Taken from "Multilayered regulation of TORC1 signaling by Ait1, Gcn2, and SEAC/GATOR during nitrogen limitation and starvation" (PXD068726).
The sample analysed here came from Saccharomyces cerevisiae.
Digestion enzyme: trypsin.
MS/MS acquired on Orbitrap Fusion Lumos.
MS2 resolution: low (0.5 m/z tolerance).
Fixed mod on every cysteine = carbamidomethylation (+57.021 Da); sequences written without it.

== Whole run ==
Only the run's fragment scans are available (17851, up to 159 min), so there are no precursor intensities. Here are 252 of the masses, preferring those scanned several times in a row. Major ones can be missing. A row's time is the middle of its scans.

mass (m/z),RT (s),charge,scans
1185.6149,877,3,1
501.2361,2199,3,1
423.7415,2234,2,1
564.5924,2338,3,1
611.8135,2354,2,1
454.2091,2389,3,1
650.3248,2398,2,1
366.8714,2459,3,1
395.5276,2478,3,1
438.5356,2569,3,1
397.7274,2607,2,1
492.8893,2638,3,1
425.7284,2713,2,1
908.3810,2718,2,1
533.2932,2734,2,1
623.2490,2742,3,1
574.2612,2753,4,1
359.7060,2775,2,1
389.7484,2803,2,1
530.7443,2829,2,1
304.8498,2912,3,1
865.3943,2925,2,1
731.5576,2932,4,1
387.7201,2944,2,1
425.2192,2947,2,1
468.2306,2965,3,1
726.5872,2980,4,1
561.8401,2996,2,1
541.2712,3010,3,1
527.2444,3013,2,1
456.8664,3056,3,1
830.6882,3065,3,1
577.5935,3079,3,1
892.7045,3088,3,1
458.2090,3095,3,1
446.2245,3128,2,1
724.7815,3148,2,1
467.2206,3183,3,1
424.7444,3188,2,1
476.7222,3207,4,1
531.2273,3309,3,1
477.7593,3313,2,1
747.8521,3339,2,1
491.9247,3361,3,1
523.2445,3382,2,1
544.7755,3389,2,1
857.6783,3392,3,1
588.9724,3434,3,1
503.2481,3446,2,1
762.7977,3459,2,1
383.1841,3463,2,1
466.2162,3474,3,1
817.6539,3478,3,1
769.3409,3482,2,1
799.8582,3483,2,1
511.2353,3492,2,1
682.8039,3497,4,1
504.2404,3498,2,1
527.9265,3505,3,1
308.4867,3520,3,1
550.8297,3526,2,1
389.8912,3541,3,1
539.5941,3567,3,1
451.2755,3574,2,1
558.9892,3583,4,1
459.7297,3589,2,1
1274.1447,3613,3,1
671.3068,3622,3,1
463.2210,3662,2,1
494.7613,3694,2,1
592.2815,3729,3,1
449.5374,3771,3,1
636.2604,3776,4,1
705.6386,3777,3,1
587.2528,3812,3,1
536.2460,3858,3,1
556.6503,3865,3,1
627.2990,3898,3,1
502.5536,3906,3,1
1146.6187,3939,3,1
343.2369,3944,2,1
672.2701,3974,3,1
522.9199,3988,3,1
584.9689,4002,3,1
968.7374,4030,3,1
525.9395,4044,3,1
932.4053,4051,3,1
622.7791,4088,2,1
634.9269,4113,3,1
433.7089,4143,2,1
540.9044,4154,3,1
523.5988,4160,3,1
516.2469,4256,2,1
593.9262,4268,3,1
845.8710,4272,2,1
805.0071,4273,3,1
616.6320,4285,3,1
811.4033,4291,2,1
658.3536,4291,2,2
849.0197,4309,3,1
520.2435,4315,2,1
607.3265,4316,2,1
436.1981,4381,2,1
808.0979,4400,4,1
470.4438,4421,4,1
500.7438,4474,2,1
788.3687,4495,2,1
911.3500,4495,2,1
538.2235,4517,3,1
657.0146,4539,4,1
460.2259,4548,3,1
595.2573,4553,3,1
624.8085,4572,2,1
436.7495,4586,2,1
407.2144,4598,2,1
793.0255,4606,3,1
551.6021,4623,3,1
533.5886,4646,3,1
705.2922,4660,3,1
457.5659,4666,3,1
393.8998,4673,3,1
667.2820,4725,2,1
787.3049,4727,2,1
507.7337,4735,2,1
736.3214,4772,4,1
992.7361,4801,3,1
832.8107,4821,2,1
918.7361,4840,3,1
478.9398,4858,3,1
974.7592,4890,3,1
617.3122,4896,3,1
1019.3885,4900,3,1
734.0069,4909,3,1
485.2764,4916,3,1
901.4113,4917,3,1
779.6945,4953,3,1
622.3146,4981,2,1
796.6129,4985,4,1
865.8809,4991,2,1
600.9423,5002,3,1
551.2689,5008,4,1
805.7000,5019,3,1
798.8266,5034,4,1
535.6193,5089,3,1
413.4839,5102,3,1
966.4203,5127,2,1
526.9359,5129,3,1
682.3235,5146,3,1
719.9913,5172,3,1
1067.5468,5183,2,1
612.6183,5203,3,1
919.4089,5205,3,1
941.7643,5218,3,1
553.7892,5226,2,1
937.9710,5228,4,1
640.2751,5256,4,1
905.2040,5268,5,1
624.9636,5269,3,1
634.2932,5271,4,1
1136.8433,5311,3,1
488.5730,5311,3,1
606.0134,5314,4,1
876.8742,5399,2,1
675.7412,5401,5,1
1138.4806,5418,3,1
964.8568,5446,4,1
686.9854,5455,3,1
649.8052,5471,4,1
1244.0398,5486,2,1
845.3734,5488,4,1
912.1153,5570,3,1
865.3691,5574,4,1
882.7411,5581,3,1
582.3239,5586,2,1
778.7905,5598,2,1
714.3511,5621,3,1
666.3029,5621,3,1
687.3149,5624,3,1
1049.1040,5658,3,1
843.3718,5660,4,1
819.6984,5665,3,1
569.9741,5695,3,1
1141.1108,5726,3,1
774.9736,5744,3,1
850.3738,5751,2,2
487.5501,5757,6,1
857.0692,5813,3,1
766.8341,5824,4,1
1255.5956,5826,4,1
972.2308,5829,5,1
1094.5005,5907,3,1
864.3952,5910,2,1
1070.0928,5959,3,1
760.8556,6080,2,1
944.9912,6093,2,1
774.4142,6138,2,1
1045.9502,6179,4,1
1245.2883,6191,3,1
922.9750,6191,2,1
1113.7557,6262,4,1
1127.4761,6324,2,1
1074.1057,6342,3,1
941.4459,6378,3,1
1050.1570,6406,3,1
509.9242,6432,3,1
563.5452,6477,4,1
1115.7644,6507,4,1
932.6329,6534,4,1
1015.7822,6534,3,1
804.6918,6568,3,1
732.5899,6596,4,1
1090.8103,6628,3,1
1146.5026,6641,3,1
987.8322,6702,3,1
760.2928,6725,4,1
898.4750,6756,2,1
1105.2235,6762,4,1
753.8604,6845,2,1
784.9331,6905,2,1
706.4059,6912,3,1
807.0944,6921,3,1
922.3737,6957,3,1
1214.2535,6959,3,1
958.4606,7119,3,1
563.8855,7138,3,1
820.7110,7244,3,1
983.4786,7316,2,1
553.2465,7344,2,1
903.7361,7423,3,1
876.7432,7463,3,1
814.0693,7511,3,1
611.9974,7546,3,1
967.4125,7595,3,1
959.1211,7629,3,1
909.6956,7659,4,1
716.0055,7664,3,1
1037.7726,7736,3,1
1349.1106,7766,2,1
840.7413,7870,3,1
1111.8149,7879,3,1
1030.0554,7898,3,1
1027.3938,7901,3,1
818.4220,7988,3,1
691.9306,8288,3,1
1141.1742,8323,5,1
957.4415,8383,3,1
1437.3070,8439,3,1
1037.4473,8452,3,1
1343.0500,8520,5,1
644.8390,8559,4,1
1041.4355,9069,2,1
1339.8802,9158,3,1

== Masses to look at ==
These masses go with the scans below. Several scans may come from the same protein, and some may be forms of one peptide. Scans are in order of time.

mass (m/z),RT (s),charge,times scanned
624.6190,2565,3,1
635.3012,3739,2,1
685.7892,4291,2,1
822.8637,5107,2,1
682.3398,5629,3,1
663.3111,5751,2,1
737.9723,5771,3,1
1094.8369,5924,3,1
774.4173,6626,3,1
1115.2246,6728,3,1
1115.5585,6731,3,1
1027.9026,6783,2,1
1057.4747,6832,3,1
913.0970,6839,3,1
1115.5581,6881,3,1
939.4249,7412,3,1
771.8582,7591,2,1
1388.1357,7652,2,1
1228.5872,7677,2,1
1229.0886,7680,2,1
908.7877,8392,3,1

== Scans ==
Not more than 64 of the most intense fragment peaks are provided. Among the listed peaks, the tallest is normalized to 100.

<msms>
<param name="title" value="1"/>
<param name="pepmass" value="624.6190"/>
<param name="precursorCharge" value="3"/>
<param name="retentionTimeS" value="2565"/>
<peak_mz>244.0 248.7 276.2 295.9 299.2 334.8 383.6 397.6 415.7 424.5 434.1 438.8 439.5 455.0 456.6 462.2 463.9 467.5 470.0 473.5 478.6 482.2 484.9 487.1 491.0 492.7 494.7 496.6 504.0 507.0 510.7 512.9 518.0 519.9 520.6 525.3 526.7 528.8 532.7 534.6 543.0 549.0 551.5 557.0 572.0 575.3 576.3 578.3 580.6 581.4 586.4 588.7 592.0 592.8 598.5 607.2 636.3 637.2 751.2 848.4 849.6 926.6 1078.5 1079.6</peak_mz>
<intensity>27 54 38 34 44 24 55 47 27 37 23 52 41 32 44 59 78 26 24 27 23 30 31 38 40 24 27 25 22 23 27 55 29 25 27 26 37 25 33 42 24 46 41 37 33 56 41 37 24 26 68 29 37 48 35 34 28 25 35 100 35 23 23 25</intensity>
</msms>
Interpreted peaks:
- b4-H3PO4²⁺, 248.7
- y2, 276.2
- y8-H2O²⁺, 415.7
- y8²⁺, 424.5
- y4, 462.2
- b8-H3PO4²⁺, 463.9
- b8-H2O²⁺, 504.0
- b8²⁺, 512.9
- precursor-H3PO4³⁺, 592.0
- y6, 636.3
- y7, 751.2
- y8, 848.4
- y10, 1078.5
Sequences that fit: {"RRNS[+79.9663]TVTEPDSSGETR": 0.80, "RRNST[+79.9663]VTEPDSSGETR": 0.15}
The site of the modification is ambiguous.

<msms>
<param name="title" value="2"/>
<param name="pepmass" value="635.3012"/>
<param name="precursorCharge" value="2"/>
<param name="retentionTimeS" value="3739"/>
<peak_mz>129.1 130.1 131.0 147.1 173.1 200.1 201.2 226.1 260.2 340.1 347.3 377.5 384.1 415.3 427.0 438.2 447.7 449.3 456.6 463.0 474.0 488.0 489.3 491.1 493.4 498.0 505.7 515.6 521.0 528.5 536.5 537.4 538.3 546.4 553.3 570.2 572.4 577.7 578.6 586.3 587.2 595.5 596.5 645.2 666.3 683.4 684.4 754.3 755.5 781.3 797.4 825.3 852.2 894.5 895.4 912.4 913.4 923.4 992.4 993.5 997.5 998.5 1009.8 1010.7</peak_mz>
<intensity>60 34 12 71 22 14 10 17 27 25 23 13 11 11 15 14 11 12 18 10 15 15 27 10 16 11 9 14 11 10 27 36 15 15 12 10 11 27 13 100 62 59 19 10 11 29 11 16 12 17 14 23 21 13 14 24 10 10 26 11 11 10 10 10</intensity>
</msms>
Interpreted peaks:
- a1, 129.1
- y1, 147.1
- y2, 260.2
- b3-H3PO4, 340.1
- y3, 347.3
- b3, 438.2
- y5, 489.3
- precursor-H3PO4²⁺, 586.3
- b5, 666.3
- b6-H3PO4, 683.4
- b6-H3PO4 iso1, 684.4
- b7-H3PO4, 754.3
- b6, 781.3
- b8-H3PO4, 825.3
- b7, 852.2
- a8, 895.4
- b9-H3PO4, 912.4
- b9-H3PO4 iso1, 913.4
- b8, 923.4
- b9-H2O, 992.4
- b9-H2O iso1, 993.5
Sequences that fit: {"RNS[+79.9663]DLDAASIK": 0.99}

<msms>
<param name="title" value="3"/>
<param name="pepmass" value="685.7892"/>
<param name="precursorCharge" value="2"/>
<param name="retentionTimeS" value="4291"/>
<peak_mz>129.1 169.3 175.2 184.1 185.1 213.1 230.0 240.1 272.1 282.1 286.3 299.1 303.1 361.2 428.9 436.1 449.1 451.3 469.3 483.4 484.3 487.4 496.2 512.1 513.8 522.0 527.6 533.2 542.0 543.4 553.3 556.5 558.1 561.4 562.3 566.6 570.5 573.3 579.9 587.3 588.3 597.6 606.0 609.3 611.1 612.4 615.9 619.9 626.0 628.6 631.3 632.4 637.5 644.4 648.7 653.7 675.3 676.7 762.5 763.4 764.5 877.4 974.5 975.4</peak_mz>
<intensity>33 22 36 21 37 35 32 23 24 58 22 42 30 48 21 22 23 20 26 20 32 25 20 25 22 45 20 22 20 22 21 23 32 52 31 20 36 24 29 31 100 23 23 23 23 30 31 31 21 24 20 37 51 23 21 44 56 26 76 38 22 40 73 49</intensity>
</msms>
Interpreted peaks:
- y1, 175.2
- b2, 230.0
- b3-H3PO4, 299.1
- y3, 361.2
- y5, 561.4
- y11-H3PO4²⁺, 579.9
- y11²⁺, 628.6
- y6, 675.3
- precursor-H2O²⁺, 676.7
- y7, 762.5
- y7 iso1, 763.4
- y8, 877.4
- y9, 974.5
- y9 iso1, 975.4
Sequences that fit: {"NDS[+79.9663]PDSNSISVR": 0.99}

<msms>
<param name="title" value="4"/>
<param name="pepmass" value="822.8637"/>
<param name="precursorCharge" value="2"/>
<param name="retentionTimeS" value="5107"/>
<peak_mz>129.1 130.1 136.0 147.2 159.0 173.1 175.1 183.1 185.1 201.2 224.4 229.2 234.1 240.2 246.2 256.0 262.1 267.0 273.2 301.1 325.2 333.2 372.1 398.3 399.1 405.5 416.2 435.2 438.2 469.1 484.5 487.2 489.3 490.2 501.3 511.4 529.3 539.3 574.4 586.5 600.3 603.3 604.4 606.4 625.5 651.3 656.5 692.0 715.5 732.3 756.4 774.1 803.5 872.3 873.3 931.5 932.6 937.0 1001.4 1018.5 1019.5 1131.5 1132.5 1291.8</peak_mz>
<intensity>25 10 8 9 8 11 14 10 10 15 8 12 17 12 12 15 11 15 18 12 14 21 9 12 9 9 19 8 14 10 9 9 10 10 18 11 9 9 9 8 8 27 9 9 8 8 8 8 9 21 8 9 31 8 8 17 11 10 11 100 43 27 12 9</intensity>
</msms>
Interpreted peaks:
- y1, 175.1
- y2, 262.1
- b2, 267.0
- y3, 333.2
- b4-H3PO4, 416.2
- y5, 489.3
- b5-H3PO4, 529.3
- y6, 603.3
- y6 iso1, 604.4
- y7, 732.3
- precursor-H3PO4²⁺, 774.1
- y8, 803.5
- y9, 931.5
- y9 iso1, 932.6
- y10, 1018.5
- y10 iso1, 1019.5
- y11, 1131.5
- y11 iso1, 1132.5
Sequences that fit: {"S[+79.9663]VSCISQAENGVASR": 0.70, "SVS[+79.9663]CISQAENGVASR": 0.25}
The site of the modification is ambiguous.

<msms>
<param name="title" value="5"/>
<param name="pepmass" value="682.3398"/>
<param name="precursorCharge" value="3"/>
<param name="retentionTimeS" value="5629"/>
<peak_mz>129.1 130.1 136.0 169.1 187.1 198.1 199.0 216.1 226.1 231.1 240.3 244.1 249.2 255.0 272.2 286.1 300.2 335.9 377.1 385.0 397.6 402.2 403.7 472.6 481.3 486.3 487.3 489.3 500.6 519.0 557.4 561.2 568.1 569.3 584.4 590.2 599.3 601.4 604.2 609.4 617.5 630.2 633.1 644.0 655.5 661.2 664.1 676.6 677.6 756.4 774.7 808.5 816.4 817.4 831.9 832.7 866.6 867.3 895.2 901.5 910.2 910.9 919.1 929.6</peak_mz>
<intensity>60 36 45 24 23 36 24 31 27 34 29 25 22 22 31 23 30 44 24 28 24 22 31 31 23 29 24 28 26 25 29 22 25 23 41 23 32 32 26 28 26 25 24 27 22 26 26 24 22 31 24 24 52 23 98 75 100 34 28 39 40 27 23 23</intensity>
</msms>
Interpreted peaks:
- Y immonium, 136.0
- b2-H2O, 198.1
- b2, 216.1
- y2, 272.2
- y5²⁺, 300.2
- y4, 486.3
- y5, 599.3
- b11²⁺, 644.0
- precursor-H2O³⁺, 676.6
- y7, 816.4
- y7 iso1, 817.4
- y14²⁺, 831.9
- y15-H3PO4²⁺, 866.6
- y8, 929.6
Sequences that fit: {"KSS[+79.9663]PTRYSELGCLTLPR": 0.85, "KSSPTRYS[+79.9663]ELGCLTLPR": 0.10}
The site of the modification is ambiguous.

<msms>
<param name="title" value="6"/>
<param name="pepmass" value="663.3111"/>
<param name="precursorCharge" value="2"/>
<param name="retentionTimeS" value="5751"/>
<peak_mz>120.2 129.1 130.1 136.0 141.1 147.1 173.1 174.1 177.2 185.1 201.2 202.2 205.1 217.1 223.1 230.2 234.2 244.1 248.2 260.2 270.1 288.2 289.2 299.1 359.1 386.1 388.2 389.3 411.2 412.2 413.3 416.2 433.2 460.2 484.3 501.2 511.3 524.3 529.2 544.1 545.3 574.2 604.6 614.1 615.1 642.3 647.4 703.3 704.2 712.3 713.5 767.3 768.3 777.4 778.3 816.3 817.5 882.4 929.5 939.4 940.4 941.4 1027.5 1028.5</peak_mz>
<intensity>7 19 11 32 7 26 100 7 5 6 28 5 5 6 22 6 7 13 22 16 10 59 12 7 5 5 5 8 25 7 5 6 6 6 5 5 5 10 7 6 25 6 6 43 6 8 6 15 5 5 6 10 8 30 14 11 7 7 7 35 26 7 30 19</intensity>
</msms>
Interpreted peaks:
- y1-H2O, 129.1
- Y immonium, 136.0
- y1, 147.1
- a2, 173.1
- b2, 201.2
- y2-NH3, 217.1
- y2, 234.2
- a3, 260.2
- b3-H2O, 270.1
- b3, 288.2
- y7-H3PO4²⁺, 389.3
- b4-H2O, 433.2
- y5, 545.3
- precursor-H3PO4²⁺, 614.1
- y6, 712.3
- y7-H3PO4, 777.4
- y7-H3PO4 iso1, 778.3
- y9-H3PO4, 1027.5
- y9-H3PO4 iso1, 1028.5
Sequences that fit: {"SLSYYS[+79.9663]PTISK": 0.99}

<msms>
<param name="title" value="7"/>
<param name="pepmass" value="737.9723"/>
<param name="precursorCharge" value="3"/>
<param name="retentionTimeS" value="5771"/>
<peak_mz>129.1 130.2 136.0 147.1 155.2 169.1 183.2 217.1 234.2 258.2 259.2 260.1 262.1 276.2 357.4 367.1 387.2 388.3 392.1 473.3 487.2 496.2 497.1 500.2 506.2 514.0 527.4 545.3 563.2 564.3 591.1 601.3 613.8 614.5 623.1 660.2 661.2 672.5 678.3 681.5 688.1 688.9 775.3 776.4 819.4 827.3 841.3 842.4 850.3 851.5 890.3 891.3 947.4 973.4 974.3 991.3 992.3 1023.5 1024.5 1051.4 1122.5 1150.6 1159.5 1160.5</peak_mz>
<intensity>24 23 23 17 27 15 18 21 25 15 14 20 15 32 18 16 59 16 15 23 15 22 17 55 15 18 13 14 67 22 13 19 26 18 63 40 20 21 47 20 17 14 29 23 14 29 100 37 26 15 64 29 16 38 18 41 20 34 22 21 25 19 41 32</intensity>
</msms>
Interpreted peaks:
- a1 or y1-H2O, 129.1
- Y immonium, 136.0
- y1, 147.1
- y2-H2O, 258.2
- y2, 276.2
- b3, 387.2
- b8²⁺, 496.2
- b4, 500.2
- y4, 506.2
- y5, 563.2
- y5 iso1, 564.3
- b5, 660.2
- y6, 678.3
- b6, 775.3
- y7, 841.3
- y7 iso1, 842.4
- b7, 890.3
- b7 iso1, 891.3
- b8-H2O, 973.4
- b8-H2O iso1, 974.3
- b8, 991.3
- b8 iso1, 992.3
- y9-H3PO4, 1023.5
- y9-H3PO4 iso1, 1024.5
- y10-H3PO4, 1122.5
- b10-H3PO4, 1159.5
- b10-H3PO4 iso1, 1160.5
Sequences that fit: {"RDDLCDDTVS[+79.9663]IYDGTEEK via the M+1 peak": 0.98}

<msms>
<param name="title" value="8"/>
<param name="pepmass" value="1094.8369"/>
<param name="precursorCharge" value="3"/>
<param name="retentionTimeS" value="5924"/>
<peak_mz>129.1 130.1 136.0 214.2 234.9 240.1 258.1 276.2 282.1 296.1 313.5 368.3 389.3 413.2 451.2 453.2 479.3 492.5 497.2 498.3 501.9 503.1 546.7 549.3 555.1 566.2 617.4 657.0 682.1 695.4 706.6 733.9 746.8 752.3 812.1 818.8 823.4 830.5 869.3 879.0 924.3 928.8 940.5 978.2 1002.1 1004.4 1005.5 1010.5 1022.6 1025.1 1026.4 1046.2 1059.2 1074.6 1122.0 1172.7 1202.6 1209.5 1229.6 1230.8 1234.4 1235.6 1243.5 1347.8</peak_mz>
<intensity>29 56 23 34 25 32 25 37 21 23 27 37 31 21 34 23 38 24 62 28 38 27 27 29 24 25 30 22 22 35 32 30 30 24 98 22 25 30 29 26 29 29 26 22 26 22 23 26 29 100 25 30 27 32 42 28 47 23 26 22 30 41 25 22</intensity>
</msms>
Interpreted peaks: none made
Sequences that fit: no peptide assigned

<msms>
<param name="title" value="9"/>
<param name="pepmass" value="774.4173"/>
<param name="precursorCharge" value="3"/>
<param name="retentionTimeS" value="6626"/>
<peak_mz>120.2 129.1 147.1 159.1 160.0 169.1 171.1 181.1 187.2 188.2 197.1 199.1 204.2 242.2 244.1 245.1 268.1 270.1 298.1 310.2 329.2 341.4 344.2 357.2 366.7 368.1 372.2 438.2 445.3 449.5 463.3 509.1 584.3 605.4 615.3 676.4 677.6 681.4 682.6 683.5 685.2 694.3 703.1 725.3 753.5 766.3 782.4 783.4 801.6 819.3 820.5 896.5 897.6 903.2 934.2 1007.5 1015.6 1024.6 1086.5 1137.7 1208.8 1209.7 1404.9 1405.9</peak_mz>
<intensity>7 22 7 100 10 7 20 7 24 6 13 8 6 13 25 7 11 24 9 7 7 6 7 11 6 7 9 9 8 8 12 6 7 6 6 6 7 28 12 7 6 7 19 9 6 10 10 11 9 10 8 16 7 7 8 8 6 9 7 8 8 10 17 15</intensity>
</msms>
Interpreted peaks:
- y1-H2O, 129.1
- y1, 147.1
- a2, 159.1
- b2-H2O, 169.1
- y2, 244.1
- b3-H2O, 270.1
- y6²⁺, 341.4
- b4-H3PO4, 357.2
- y3, 372.2
- y6, 681.4
- y6 iso1, 682.6
- y13²⁺, 703.1
- y14²⁺, 753.5
- y7, 782.4
- b8-H3PO4, 819.3
- y8, 896.5
- y8 iso1, 897.6
- y17²⁺, 934.2
- y9-NH3, 1007.5
- b10-H3PO4, 1015.6
- y9, 1024.6
- b11-H3PO4, 1086.5
- y10, 1137.7
- y11, 1208.8
- y13, 1404.9
- y13 iso1, 1405.9
Sequences that fit: {"SVTS[+79.9663]PTYTPVALQNTPVLKPK": 0.45, "SVT[+79.9663]SPTYTPVALQNTPVLKPK": 0.35, "S[+79.9663]VTSPTYTPVALQNTPVLKPK": 0.15}
The site of the modification is ambiguous.

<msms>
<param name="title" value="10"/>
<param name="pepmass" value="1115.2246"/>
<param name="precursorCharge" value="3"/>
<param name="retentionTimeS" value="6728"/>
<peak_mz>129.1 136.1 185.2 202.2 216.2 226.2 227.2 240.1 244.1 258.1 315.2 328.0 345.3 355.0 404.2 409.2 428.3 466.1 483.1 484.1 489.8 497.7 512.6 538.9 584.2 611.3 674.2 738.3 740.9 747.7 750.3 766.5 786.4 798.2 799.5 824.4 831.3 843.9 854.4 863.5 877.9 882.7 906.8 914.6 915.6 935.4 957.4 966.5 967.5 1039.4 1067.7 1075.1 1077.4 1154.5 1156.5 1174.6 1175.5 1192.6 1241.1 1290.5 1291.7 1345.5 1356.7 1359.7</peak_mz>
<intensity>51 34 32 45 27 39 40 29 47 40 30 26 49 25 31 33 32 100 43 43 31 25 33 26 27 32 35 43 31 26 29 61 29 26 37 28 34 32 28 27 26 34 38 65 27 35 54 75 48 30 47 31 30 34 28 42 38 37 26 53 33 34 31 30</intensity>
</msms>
Interpreted peaks:
- y1-H2O, 129.1
- a3, 244.1
- y3, 345.3
- b4, 428.3
- b7, 766.5
- b15²⁺, 786.4
- b16²⁺, 843.9
- b18²⁺, 935.4
- b9, 966.5
- b9 iso1, 967.5
- b10, 1067.7
- b11, 1154.5
- y12-H3PO4, 1192.6
- y12, 1290.5
- y12 iso1, 1291.7
Sequences that fit: {"AVTRPQLSLTSNSNTDLALASSSTDTLSS[+79.9663]PTK": 0.65, "AVTRPQLSLTSNSNTDLALASSSTDTLS[+79.9663]SPTK": 0.10, "AVTRPQLSLTSNSNTDLALASSSTDT[+79.9663]LSSPTK": 0.05}
The site of the modification is ambiguous.

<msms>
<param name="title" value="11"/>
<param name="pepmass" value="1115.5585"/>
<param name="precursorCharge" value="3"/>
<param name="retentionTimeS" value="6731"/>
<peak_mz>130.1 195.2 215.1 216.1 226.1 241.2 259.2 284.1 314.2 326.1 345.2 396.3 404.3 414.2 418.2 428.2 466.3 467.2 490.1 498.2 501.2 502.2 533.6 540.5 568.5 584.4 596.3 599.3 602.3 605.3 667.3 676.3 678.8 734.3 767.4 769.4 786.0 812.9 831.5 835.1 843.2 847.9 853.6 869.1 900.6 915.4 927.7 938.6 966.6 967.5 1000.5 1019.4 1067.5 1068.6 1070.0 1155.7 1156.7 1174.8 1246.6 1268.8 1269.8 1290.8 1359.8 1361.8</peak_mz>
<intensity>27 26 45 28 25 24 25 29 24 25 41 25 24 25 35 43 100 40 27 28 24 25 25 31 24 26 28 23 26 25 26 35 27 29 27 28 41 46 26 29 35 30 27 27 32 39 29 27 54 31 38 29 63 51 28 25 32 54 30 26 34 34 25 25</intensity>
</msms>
Interpreted peaks:
- y1-NH3, 130.1
- b4²⁺, 215.1
- y3, 345.2
- y4-H3PO4, 414.2
- b4, 428.2
- y9-H3PO4²⁺, 466.3
- y5-H3PO4, 501.2
- y5, 599.3
- y11²⁺, 602.3
- b15²⁺, 786.0
- b16²⁺, 843.2
- b8, 853.6
- b9, 966.6
- b9 iso1, 967.5
- b10, 1067.5
- b10 iso1, 1068.6
- b12, 1268.8
Sequences that fit: {"AVTRPQLSLTSNSNTDLALASSSTDTLSS[+79.9663]PTK via the M+1 peak": 0.90, "AVTRPQLSLTSNSNTDLALASSSTDTLS[+79.9663]SPTK via the M+1 peak": 0.10}
The site of the modification is ambiguous.

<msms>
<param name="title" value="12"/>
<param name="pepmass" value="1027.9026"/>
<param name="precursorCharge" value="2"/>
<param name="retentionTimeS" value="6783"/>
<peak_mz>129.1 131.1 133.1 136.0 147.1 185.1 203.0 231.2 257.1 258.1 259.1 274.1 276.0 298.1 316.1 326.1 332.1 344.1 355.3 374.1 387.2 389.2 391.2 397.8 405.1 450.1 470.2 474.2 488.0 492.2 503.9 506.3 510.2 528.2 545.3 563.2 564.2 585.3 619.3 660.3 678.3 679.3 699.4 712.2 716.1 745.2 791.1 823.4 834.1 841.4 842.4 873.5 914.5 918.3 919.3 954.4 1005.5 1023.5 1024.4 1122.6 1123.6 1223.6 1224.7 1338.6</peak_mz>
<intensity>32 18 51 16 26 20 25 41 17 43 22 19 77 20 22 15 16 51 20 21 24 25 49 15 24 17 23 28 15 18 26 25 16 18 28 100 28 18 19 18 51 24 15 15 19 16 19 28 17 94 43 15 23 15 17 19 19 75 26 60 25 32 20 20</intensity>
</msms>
Interpreted peaks:
- y1-H2O, 129.1
- Y immonium, 136.0
- y1, 147.1
- a2, 203.0
- b2, 231.2
- y2-H2O, 258.1
- y2, 276.0
- a3, 316.1
- b3-H2O, 326.1
- b3, 344.1
- y3-H2O, 387.2
- y3, 405.1
- y4, 506.3
- y5-H2O, 545.3
- y5, 563.2
- y5 iso1, 564.2
- b5, 619.3
- y6-H2O, 660.3
- y6, 678.3
- y6 iso1, 679.3
- b6-H2O, 716.1
- y7-H2O, 823.4
- y7, 841.4
- y7 iso1, 842.4
- y8, 954.4
- y9-H3PO4, 1023.5
- y9-H3PO4 iso1, 1024.4
- y10-H3PO4, 1122.6
- y10-H3PO4 iso1, 1123.6
- y11-H3PO4, 1223.6
- y11-H3PO4 iso1, 1224.7
- y12-H3PO4, 1338.6
Sequences that fit: {"DDLCDDTVS[+79.9663]IYDGTEEK": 0.85, "DDLCDDT[+79.9663]VSIYDGTEEK": 0.10}
The site of the modification is ambiguous.

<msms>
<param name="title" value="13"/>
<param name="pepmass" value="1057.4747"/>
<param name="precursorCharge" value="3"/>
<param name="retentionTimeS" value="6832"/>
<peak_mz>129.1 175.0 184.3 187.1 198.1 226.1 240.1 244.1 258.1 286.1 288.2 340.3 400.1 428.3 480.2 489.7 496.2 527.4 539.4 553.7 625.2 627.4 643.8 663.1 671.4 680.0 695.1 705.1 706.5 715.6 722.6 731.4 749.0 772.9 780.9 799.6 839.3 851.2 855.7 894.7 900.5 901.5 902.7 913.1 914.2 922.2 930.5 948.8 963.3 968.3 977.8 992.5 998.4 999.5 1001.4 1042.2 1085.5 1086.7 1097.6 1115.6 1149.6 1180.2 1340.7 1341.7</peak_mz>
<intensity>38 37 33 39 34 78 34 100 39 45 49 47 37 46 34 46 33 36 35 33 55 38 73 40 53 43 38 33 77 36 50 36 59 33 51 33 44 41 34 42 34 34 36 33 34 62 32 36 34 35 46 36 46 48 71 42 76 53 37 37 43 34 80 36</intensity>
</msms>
Interpreted peaks:
- y1-H2O, 129.1
- b2, 175.0
- y2-H2O, 226.1
- y2, 244.1
- y7, 799.6
- y8, 900.5
- y9, 1001.4
- b21²⁺, 1085.5
- y10, 1115.6
- y12, 1340.7
- y12 iso1, 1341.7
Sequences that fit: {"SSEVSSQDPDS[+79.9663]GVAGEFAPQNTTAQLENPK": 0.50, "SSEVSS[+79.9663]QDPDSGVAGEFAPQNTTAQLENPK": 0.30, "SSEVS[+79.9663]SQDPDSGVAGEFAPQNTTAQLENPK": 0.05}
The site of the modification is ambiguous.

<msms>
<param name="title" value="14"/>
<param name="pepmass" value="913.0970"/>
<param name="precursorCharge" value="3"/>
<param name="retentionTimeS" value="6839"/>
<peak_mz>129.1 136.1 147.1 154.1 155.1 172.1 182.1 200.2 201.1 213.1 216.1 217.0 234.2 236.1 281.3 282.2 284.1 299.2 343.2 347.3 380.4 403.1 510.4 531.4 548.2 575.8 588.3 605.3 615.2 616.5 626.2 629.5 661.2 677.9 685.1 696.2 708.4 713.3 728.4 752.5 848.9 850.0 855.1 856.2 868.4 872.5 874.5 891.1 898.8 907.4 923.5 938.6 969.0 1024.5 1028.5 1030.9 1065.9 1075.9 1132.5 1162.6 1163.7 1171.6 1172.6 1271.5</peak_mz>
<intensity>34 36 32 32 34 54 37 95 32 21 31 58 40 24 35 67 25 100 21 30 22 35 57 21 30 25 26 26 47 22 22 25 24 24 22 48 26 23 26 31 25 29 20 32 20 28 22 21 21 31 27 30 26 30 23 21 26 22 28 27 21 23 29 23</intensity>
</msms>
Interpreted peaks:
- y1-H2O, 129.1
- Y immonium, 136.1
- y1, 147.1
- a2, 172.1
- b2-H2O, 182.1
- b2, 200.2
- y2, 234.2
- b3-NH3, 282.2
- b3, 299.2
- y3, 347.3
- y4, 510.4
- b6-NH3, 661.2
- y12²⁺ or b12²⁺, 685.1
- y6, 696.2
- y15-H2O²⁺, 855.1
- precursor-H2O³⁺, 907.4
- y16-H2O²⁺, 923.5
- y9, 1024.5
- y18²⁺, 1030.9
- y20-H2O²⁺, 1162.6
- y20²⁺, 1171.6
Sequences that fit: {"QAVPDS[+79.9663]PVHPFNNDDLSQSVYLSK": 0.80, "QAVPDSPVHPFNNDDLS[+79.9663]QSVYLSK": 0.15}
The site of the modification is ambiguous.

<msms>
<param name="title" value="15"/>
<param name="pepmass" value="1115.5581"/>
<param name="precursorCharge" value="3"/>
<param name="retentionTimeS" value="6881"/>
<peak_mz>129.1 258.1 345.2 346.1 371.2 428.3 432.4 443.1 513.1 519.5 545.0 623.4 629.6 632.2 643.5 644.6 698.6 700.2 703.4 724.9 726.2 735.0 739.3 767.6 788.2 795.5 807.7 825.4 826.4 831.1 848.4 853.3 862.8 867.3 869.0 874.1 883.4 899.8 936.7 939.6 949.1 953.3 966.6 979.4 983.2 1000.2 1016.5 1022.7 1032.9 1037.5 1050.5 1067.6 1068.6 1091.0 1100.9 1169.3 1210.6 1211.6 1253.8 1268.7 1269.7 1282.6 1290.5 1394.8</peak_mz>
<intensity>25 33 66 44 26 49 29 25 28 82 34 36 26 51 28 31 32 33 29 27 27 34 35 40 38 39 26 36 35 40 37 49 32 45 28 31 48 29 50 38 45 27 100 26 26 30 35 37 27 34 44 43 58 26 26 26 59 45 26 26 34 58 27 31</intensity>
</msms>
Interpreted peaks:
- y1-H2O, 129.1
- y3, 345.2
- b4, 428.3
- y4, 432.4
- b14-H3PO4²⁺, 726.2
- y8, 848.4
- b16²⁺, 883.4
- b9, 966.6
- b19-H3PO4²⁺, 983.2
- b10 or b20²⁺, 1067.6
- y12, 1210.6
- y12 iso1, 1211.6
- b12, 1268.7
- y14, 1394.8
Sequences that fit: {"AVTRPQLSLTSNS[+79.9663]NTDLALASSSTDTLSSPTK via the M+1 peak": 0.55, "AVTRPQLSLTSNSNT[+79.9663]DLALASSSTDTLSSPTK via the M+1 peak": 0.25, "AVTRPQLSLTS[+79.9663]NSNTDLALASSSTDTLSSPTK via the M+1 peak": 0.10}
The site of the modification is ambiguous.

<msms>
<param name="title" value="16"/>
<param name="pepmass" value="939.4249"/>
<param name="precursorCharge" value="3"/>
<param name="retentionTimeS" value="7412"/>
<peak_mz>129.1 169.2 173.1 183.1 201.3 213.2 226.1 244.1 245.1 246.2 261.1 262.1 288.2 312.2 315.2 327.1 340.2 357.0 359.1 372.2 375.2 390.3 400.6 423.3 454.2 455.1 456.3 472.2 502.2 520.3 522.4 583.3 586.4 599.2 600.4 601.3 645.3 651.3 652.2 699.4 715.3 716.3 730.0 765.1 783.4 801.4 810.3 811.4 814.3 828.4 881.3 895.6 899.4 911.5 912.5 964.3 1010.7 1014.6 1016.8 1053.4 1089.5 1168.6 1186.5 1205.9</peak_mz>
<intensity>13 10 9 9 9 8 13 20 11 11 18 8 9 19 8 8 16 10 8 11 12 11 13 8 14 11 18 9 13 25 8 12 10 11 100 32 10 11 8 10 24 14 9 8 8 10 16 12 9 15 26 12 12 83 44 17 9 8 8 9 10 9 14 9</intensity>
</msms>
Interpreted peaks:
- y1-H2O, 129.1
- a2, 173.1
- b2-H2O, 183.1
- b4²⁺, 226.1
- y2-NH3, 244.1
- y2, 261.1
- y3-H2O, 372.2
- y3, 390.3
- y8²⁺, 456.3
- b5-H3PO4, 520.3
- y5-NH3, 583.3
- y5, 600.4
- y5 iso1, 601.3
- b6 or y6, 715.3
- b8-H3PO4, 801.4
- y7, 814.3
- b7, 828.4
- b8-H2O, 881.3
- b8, 899.4
- y8, 911.5
- y8 iso1, 912.5
- y9, 1010.7
- b9, 1014.6
- b10-H2O, 1053.4
- b11, 1186.5
Sequences that fit: {"EALHS[+79.9663]PLADGDMNEMNVPVDPLENK via the M+1 peak": 0.99}

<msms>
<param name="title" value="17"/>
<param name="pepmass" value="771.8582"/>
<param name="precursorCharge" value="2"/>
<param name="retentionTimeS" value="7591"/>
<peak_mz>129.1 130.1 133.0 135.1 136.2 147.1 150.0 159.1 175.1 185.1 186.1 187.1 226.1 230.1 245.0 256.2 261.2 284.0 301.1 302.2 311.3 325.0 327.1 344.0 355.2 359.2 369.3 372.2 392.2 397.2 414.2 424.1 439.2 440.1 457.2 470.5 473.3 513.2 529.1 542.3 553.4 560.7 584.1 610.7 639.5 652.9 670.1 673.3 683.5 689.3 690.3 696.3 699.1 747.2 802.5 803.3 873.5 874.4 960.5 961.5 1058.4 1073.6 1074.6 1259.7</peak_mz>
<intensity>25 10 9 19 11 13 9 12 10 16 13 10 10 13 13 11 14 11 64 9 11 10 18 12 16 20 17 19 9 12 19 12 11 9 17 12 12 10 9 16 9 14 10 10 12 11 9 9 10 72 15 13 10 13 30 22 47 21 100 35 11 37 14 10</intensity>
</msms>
Interpreted peaks:
- y1, 175.1
- b3-NH3, 284.0
- b3, 301.1
- a4, 344.0
- b4-NH3, 355.2
- y3, 359.2
- b4, 372.2
- a5, 457.2
- y4, 473.3
- y5-H3PO4, 542.3
- y6-H3PO4, 689.3
- y6-H3PO4 iso1, 690.3
- y7-H3PO4, 802.5
- y8-H3PO4, 873.5
- y8-H3PO4 iso1, 874.4
- y9-H3PO4, 960.5
- y9-H3PO4 iso1, 961.5
- y9, 1058.4
- y10-H3PO4, 1073.6
- y10-H3PO4 iso1, 1074.6
- y12-H3PO4, 1259.7
Sequences that fit: {"ANDALSAIFS[+79.9663]NPSR": 0.85, "ANDALSAIFSNPS[+79.9663]R": 0.10}
The site of the modification is ambiguous.

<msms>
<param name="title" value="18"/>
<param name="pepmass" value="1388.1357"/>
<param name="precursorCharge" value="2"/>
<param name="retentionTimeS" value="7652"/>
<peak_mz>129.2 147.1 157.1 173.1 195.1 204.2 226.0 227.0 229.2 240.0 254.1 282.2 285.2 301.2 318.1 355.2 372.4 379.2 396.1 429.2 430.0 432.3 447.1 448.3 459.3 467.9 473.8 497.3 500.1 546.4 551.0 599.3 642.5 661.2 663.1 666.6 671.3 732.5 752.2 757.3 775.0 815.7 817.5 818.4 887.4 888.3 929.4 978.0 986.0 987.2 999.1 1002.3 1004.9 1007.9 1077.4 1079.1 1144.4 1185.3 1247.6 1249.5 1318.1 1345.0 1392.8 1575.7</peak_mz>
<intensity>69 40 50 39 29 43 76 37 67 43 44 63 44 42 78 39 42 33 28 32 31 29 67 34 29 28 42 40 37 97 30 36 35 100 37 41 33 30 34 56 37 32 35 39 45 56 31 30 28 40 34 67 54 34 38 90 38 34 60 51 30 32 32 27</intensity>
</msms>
Interpreted peaks:
- a2 or y1-H2O, 129.2
- y1, 147.1
- b2, 157.1
- y2, 204.2
- b3, 285.2
- y3, 318.1
- y4, 447.1
- y5, 546.4
- y6, 661.2
- b8-H3PO4, 752.2
- y8, 887.4
- y9, 1002.3
- y14, 1575.7
Sequences that fit: {"GVQPSTS[+79.9663]IVSYTNNEDDIIDVENGK via the M+1 peak": 0.35, "GVQPS[+79.9663]TSIVSYTNNEDDIIDVENGK via the M+1 peak": 0.25, "GVQPST[+79.9663]SIVSYTNNEDDIIDVENGK via the M+1 peak": 0.20, "GVQPSTSIVS[+79.9663]YTNNEDDIIDVENGK via the M+1 peak": 0.15}
The site of the modification is ambiguous.

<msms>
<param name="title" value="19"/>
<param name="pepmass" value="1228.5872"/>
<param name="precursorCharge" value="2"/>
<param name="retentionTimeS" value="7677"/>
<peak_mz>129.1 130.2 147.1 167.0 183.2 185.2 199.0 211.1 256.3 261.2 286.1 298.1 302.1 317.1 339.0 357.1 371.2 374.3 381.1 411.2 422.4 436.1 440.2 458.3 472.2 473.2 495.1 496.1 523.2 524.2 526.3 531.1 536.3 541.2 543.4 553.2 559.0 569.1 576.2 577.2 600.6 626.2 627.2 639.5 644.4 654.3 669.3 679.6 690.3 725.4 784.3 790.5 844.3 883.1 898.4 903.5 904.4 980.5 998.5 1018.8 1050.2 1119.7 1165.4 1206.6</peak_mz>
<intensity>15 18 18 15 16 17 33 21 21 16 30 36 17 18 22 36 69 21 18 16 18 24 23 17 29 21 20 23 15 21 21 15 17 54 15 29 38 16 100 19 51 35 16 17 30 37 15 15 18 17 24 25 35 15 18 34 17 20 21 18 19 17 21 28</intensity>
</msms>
Interpreted peaks:
- y1-H2O, 129.1
- y1, 147.1
- b2, 199.0
- b3, 286.1
- b4, 357.1
- y3, 374.3
- b5, 472.2
- b6-H3PO4, 541.2
- y5, 576.2
- y5 iso1, 577.2
- b7-H3PO4, 654.3
- y7, 790.5
- y8, 903.5
- y8 iso1, 904.4
- y10, 1119.7
- y11, 1206.6
Sequences that fit: {"TPSADS[+79.9663]LPLSNSSTDLTISDNIK": 0.35, "TPSADSLPLSNS[+79.9663]STDLTISDNIK": 0.30, "TPSADSLPLS[+79.9663]NSSTDLTISDNIK": 0.30}
The site of the modification is ambiguous.

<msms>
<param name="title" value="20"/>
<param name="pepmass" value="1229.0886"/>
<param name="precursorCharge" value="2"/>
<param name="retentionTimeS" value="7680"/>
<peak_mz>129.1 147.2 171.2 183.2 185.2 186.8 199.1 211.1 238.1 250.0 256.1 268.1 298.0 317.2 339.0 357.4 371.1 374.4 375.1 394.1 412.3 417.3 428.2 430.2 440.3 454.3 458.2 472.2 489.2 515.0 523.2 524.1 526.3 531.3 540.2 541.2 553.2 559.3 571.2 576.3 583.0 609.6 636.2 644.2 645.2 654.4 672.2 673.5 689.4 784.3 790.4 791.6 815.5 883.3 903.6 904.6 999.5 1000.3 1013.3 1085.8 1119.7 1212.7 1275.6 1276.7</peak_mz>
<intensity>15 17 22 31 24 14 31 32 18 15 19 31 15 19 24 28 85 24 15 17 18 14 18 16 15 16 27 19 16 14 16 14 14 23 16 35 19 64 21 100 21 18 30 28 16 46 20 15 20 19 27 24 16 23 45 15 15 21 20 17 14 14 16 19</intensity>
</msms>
Interpreted peaks:
- y1-H2O, 129.1
- y1, 147.2
- a2, 171.2
- b2, 199.1
- b3-H2O, 268.1
- b4, 357.4
- y3, 374.4
- b5-H2O, 454.3
- b5, 472.2
- y4, 489.2
- a6, 531.3
- b6-H2O, 541.2
- b6, 559.3
- y5, 576.3
- b7-H2O, 654.4
- y6, 689.4
- y7, 790.4
- y8, 903.6
- y8 iso1, 904.6
- y10, 1119.7
Sequences that fit: {"TPSADSLPLSNSS[+79.9663]TDLTISDNIK via the M+1 peak": 0.55, "TPSADSLPLSNS[+79.9663]STDLTISDNIK via the M+1 peak": 0.25, "TPSADSLPLS[+79.9663]NSSTDLTISDNIK via the M+1 peak": 0.10}
The site of the modification is ambiguous.

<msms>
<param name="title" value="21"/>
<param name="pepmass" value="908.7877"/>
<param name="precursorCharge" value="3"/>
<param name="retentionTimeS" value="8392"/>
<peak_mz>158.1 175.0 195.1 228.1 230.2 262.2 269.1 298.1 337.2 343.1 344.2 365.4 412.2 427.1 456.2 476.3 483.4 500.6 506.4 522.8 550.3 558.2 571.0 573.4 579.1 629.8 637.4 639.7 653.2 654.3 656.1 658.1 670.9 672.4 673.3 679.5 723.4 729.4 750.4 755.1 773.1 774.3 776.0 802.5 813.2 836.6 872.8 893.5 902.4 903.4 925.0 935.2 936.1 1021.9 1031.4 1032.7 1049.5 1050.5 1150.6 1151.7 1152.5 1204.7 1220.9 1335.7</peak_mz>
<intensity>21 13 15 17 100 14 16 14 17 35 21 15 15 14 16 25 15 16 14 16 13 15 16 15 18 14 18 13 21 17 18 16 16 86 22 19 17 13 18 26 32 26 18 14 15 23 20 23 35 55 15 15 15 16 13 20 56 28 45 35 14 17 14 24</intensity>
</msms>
Interpreted peaks:
- y1-NH3, 158.1
- y1, 175.0
- b2, 230.2
- y2, 262.2
- b3, 343.1
- b4, 456.2
- y4, 476.3
- y6, 672.4
- y6 iso1, 673.3
- y7, 773.1
- y8, 902.4
- y9, 1049.5
- y9 iso1, 1050.5
- y10, 1150.6
- y10 iso1, 1151.7
- y11-NH3, 1204.7
- y12, 1335.7
Sequences that fit: {"TQIINS[+79.9663]PEQNALNATFETPVTLSR": 0.99}

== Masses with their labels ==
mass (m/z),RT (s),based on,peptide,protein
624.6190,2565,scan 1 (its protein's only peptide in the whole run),RRNS[+79.9663]TVTEPDSSGETR (site uncertain),NSE4 (rests on one peptide)
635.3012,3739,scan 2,RNS[+79.9663]DLDAASIK,RAD9
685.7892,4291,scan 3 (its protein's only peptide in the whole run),NDS[+79.9663]PDSNSISVR,TRI1 (rests on one peptide)
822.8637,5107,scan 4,S[+79.9663]VSCISQAENGVASR (site uncertain),VPS41
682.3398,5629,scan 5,KSS[+79.9663]PTRYSELGCLTLPR (site uncertain),ECM25
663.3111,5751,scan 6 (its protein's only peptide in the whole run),SLSYYS[+79.9663]PTISK,IQG1 (rests on one peptide)
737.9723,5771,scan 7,RDDLCDDTVS[+79.9663]IYDGTEEK via the M+1 peak,DAL4
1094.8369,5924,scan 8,not assigned,-
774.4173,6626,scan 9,SVTS[+79.9663]PTYTPVALQNTPVLKPK (site uncertain),ECM25
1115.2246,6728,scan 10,AVTRPQLSLTSNSNTDLALASSSTDTLSS[+79.9663]PTK (uncertain),"ECM25, if the peptide is right"
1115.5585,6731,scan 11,AVTRPQLSLTSNSNTDLALASSSTDTLSS[+79.9663]PTK via the M+1 peak (site uncertain),ECM25
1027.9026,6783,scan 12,DDLCDDTVS[+79.9663]IYDGTEEK (site uncertain),DAL4
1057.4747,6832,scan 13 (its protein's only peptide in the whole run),SSEVSSQDPDS[+79.9663]GVAGEFAPQNTTAQLENPK (site uncertain),HPR1 (rests on one peptide)
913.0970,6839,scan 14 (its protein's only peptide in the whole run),QAVPDS[+79.9663]PVHPFNNDDLSQSVYLSK (site uncertain),ATG2 (rests on one peptide)
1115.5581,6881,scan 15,AVTRPQLSLTSNS[+79.9663]NTDLALASSSTDTLSSPTK via the M+1 peak (site uncertain),ECM25
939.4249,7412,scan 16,EALHS[+79.9663]PLADGDMNEMNVPVDPLENK via the M+1 peak,RAD9
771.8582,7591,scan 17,ANDALSAIFS[+79.9663]NPSR (site uncertain),DAL4
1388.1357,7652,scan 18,GVQPSTS[+79.9663]IVSYTNNEDDIIDVENGK via the M+1 peak (site uncertain),DAL4
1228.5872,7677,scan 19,TPSADS[+79.9663]LPLSNSSTDLTISDNIK (site uncertain),ECM25
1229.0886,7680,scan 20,TPSADSLPLSNSS[+79.9663]TDLTISDNIK via the M+1 peak (site uncertain),ECM25
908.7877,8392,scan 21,TQIINS[+79.9663]PEQNALNATFETPVTLSR,RAD9

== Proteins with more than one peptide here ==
- Scans 2, 16 and 21: 3 peptides of DNA repair protein RAD9 (RAD9, P14737). These scans cover residues 22-46, 457-480 and 727-737 of its 1309 residues.
- Scans 5, 9, 11, 15, 19 and 20: 4 peptides of Protein ECM25 (ECM25, P32525). These scans cover residues 383-399, 408-428 and 449-503 of its 599 residues. Scan 10 may belong here too.
- Scans 7, 12, 17 and 18: 4 peptides of Allantoin permease (DAL4, Q04895). These scans cover residues 2-15, 17-41 and 615-632 of its 635 residues.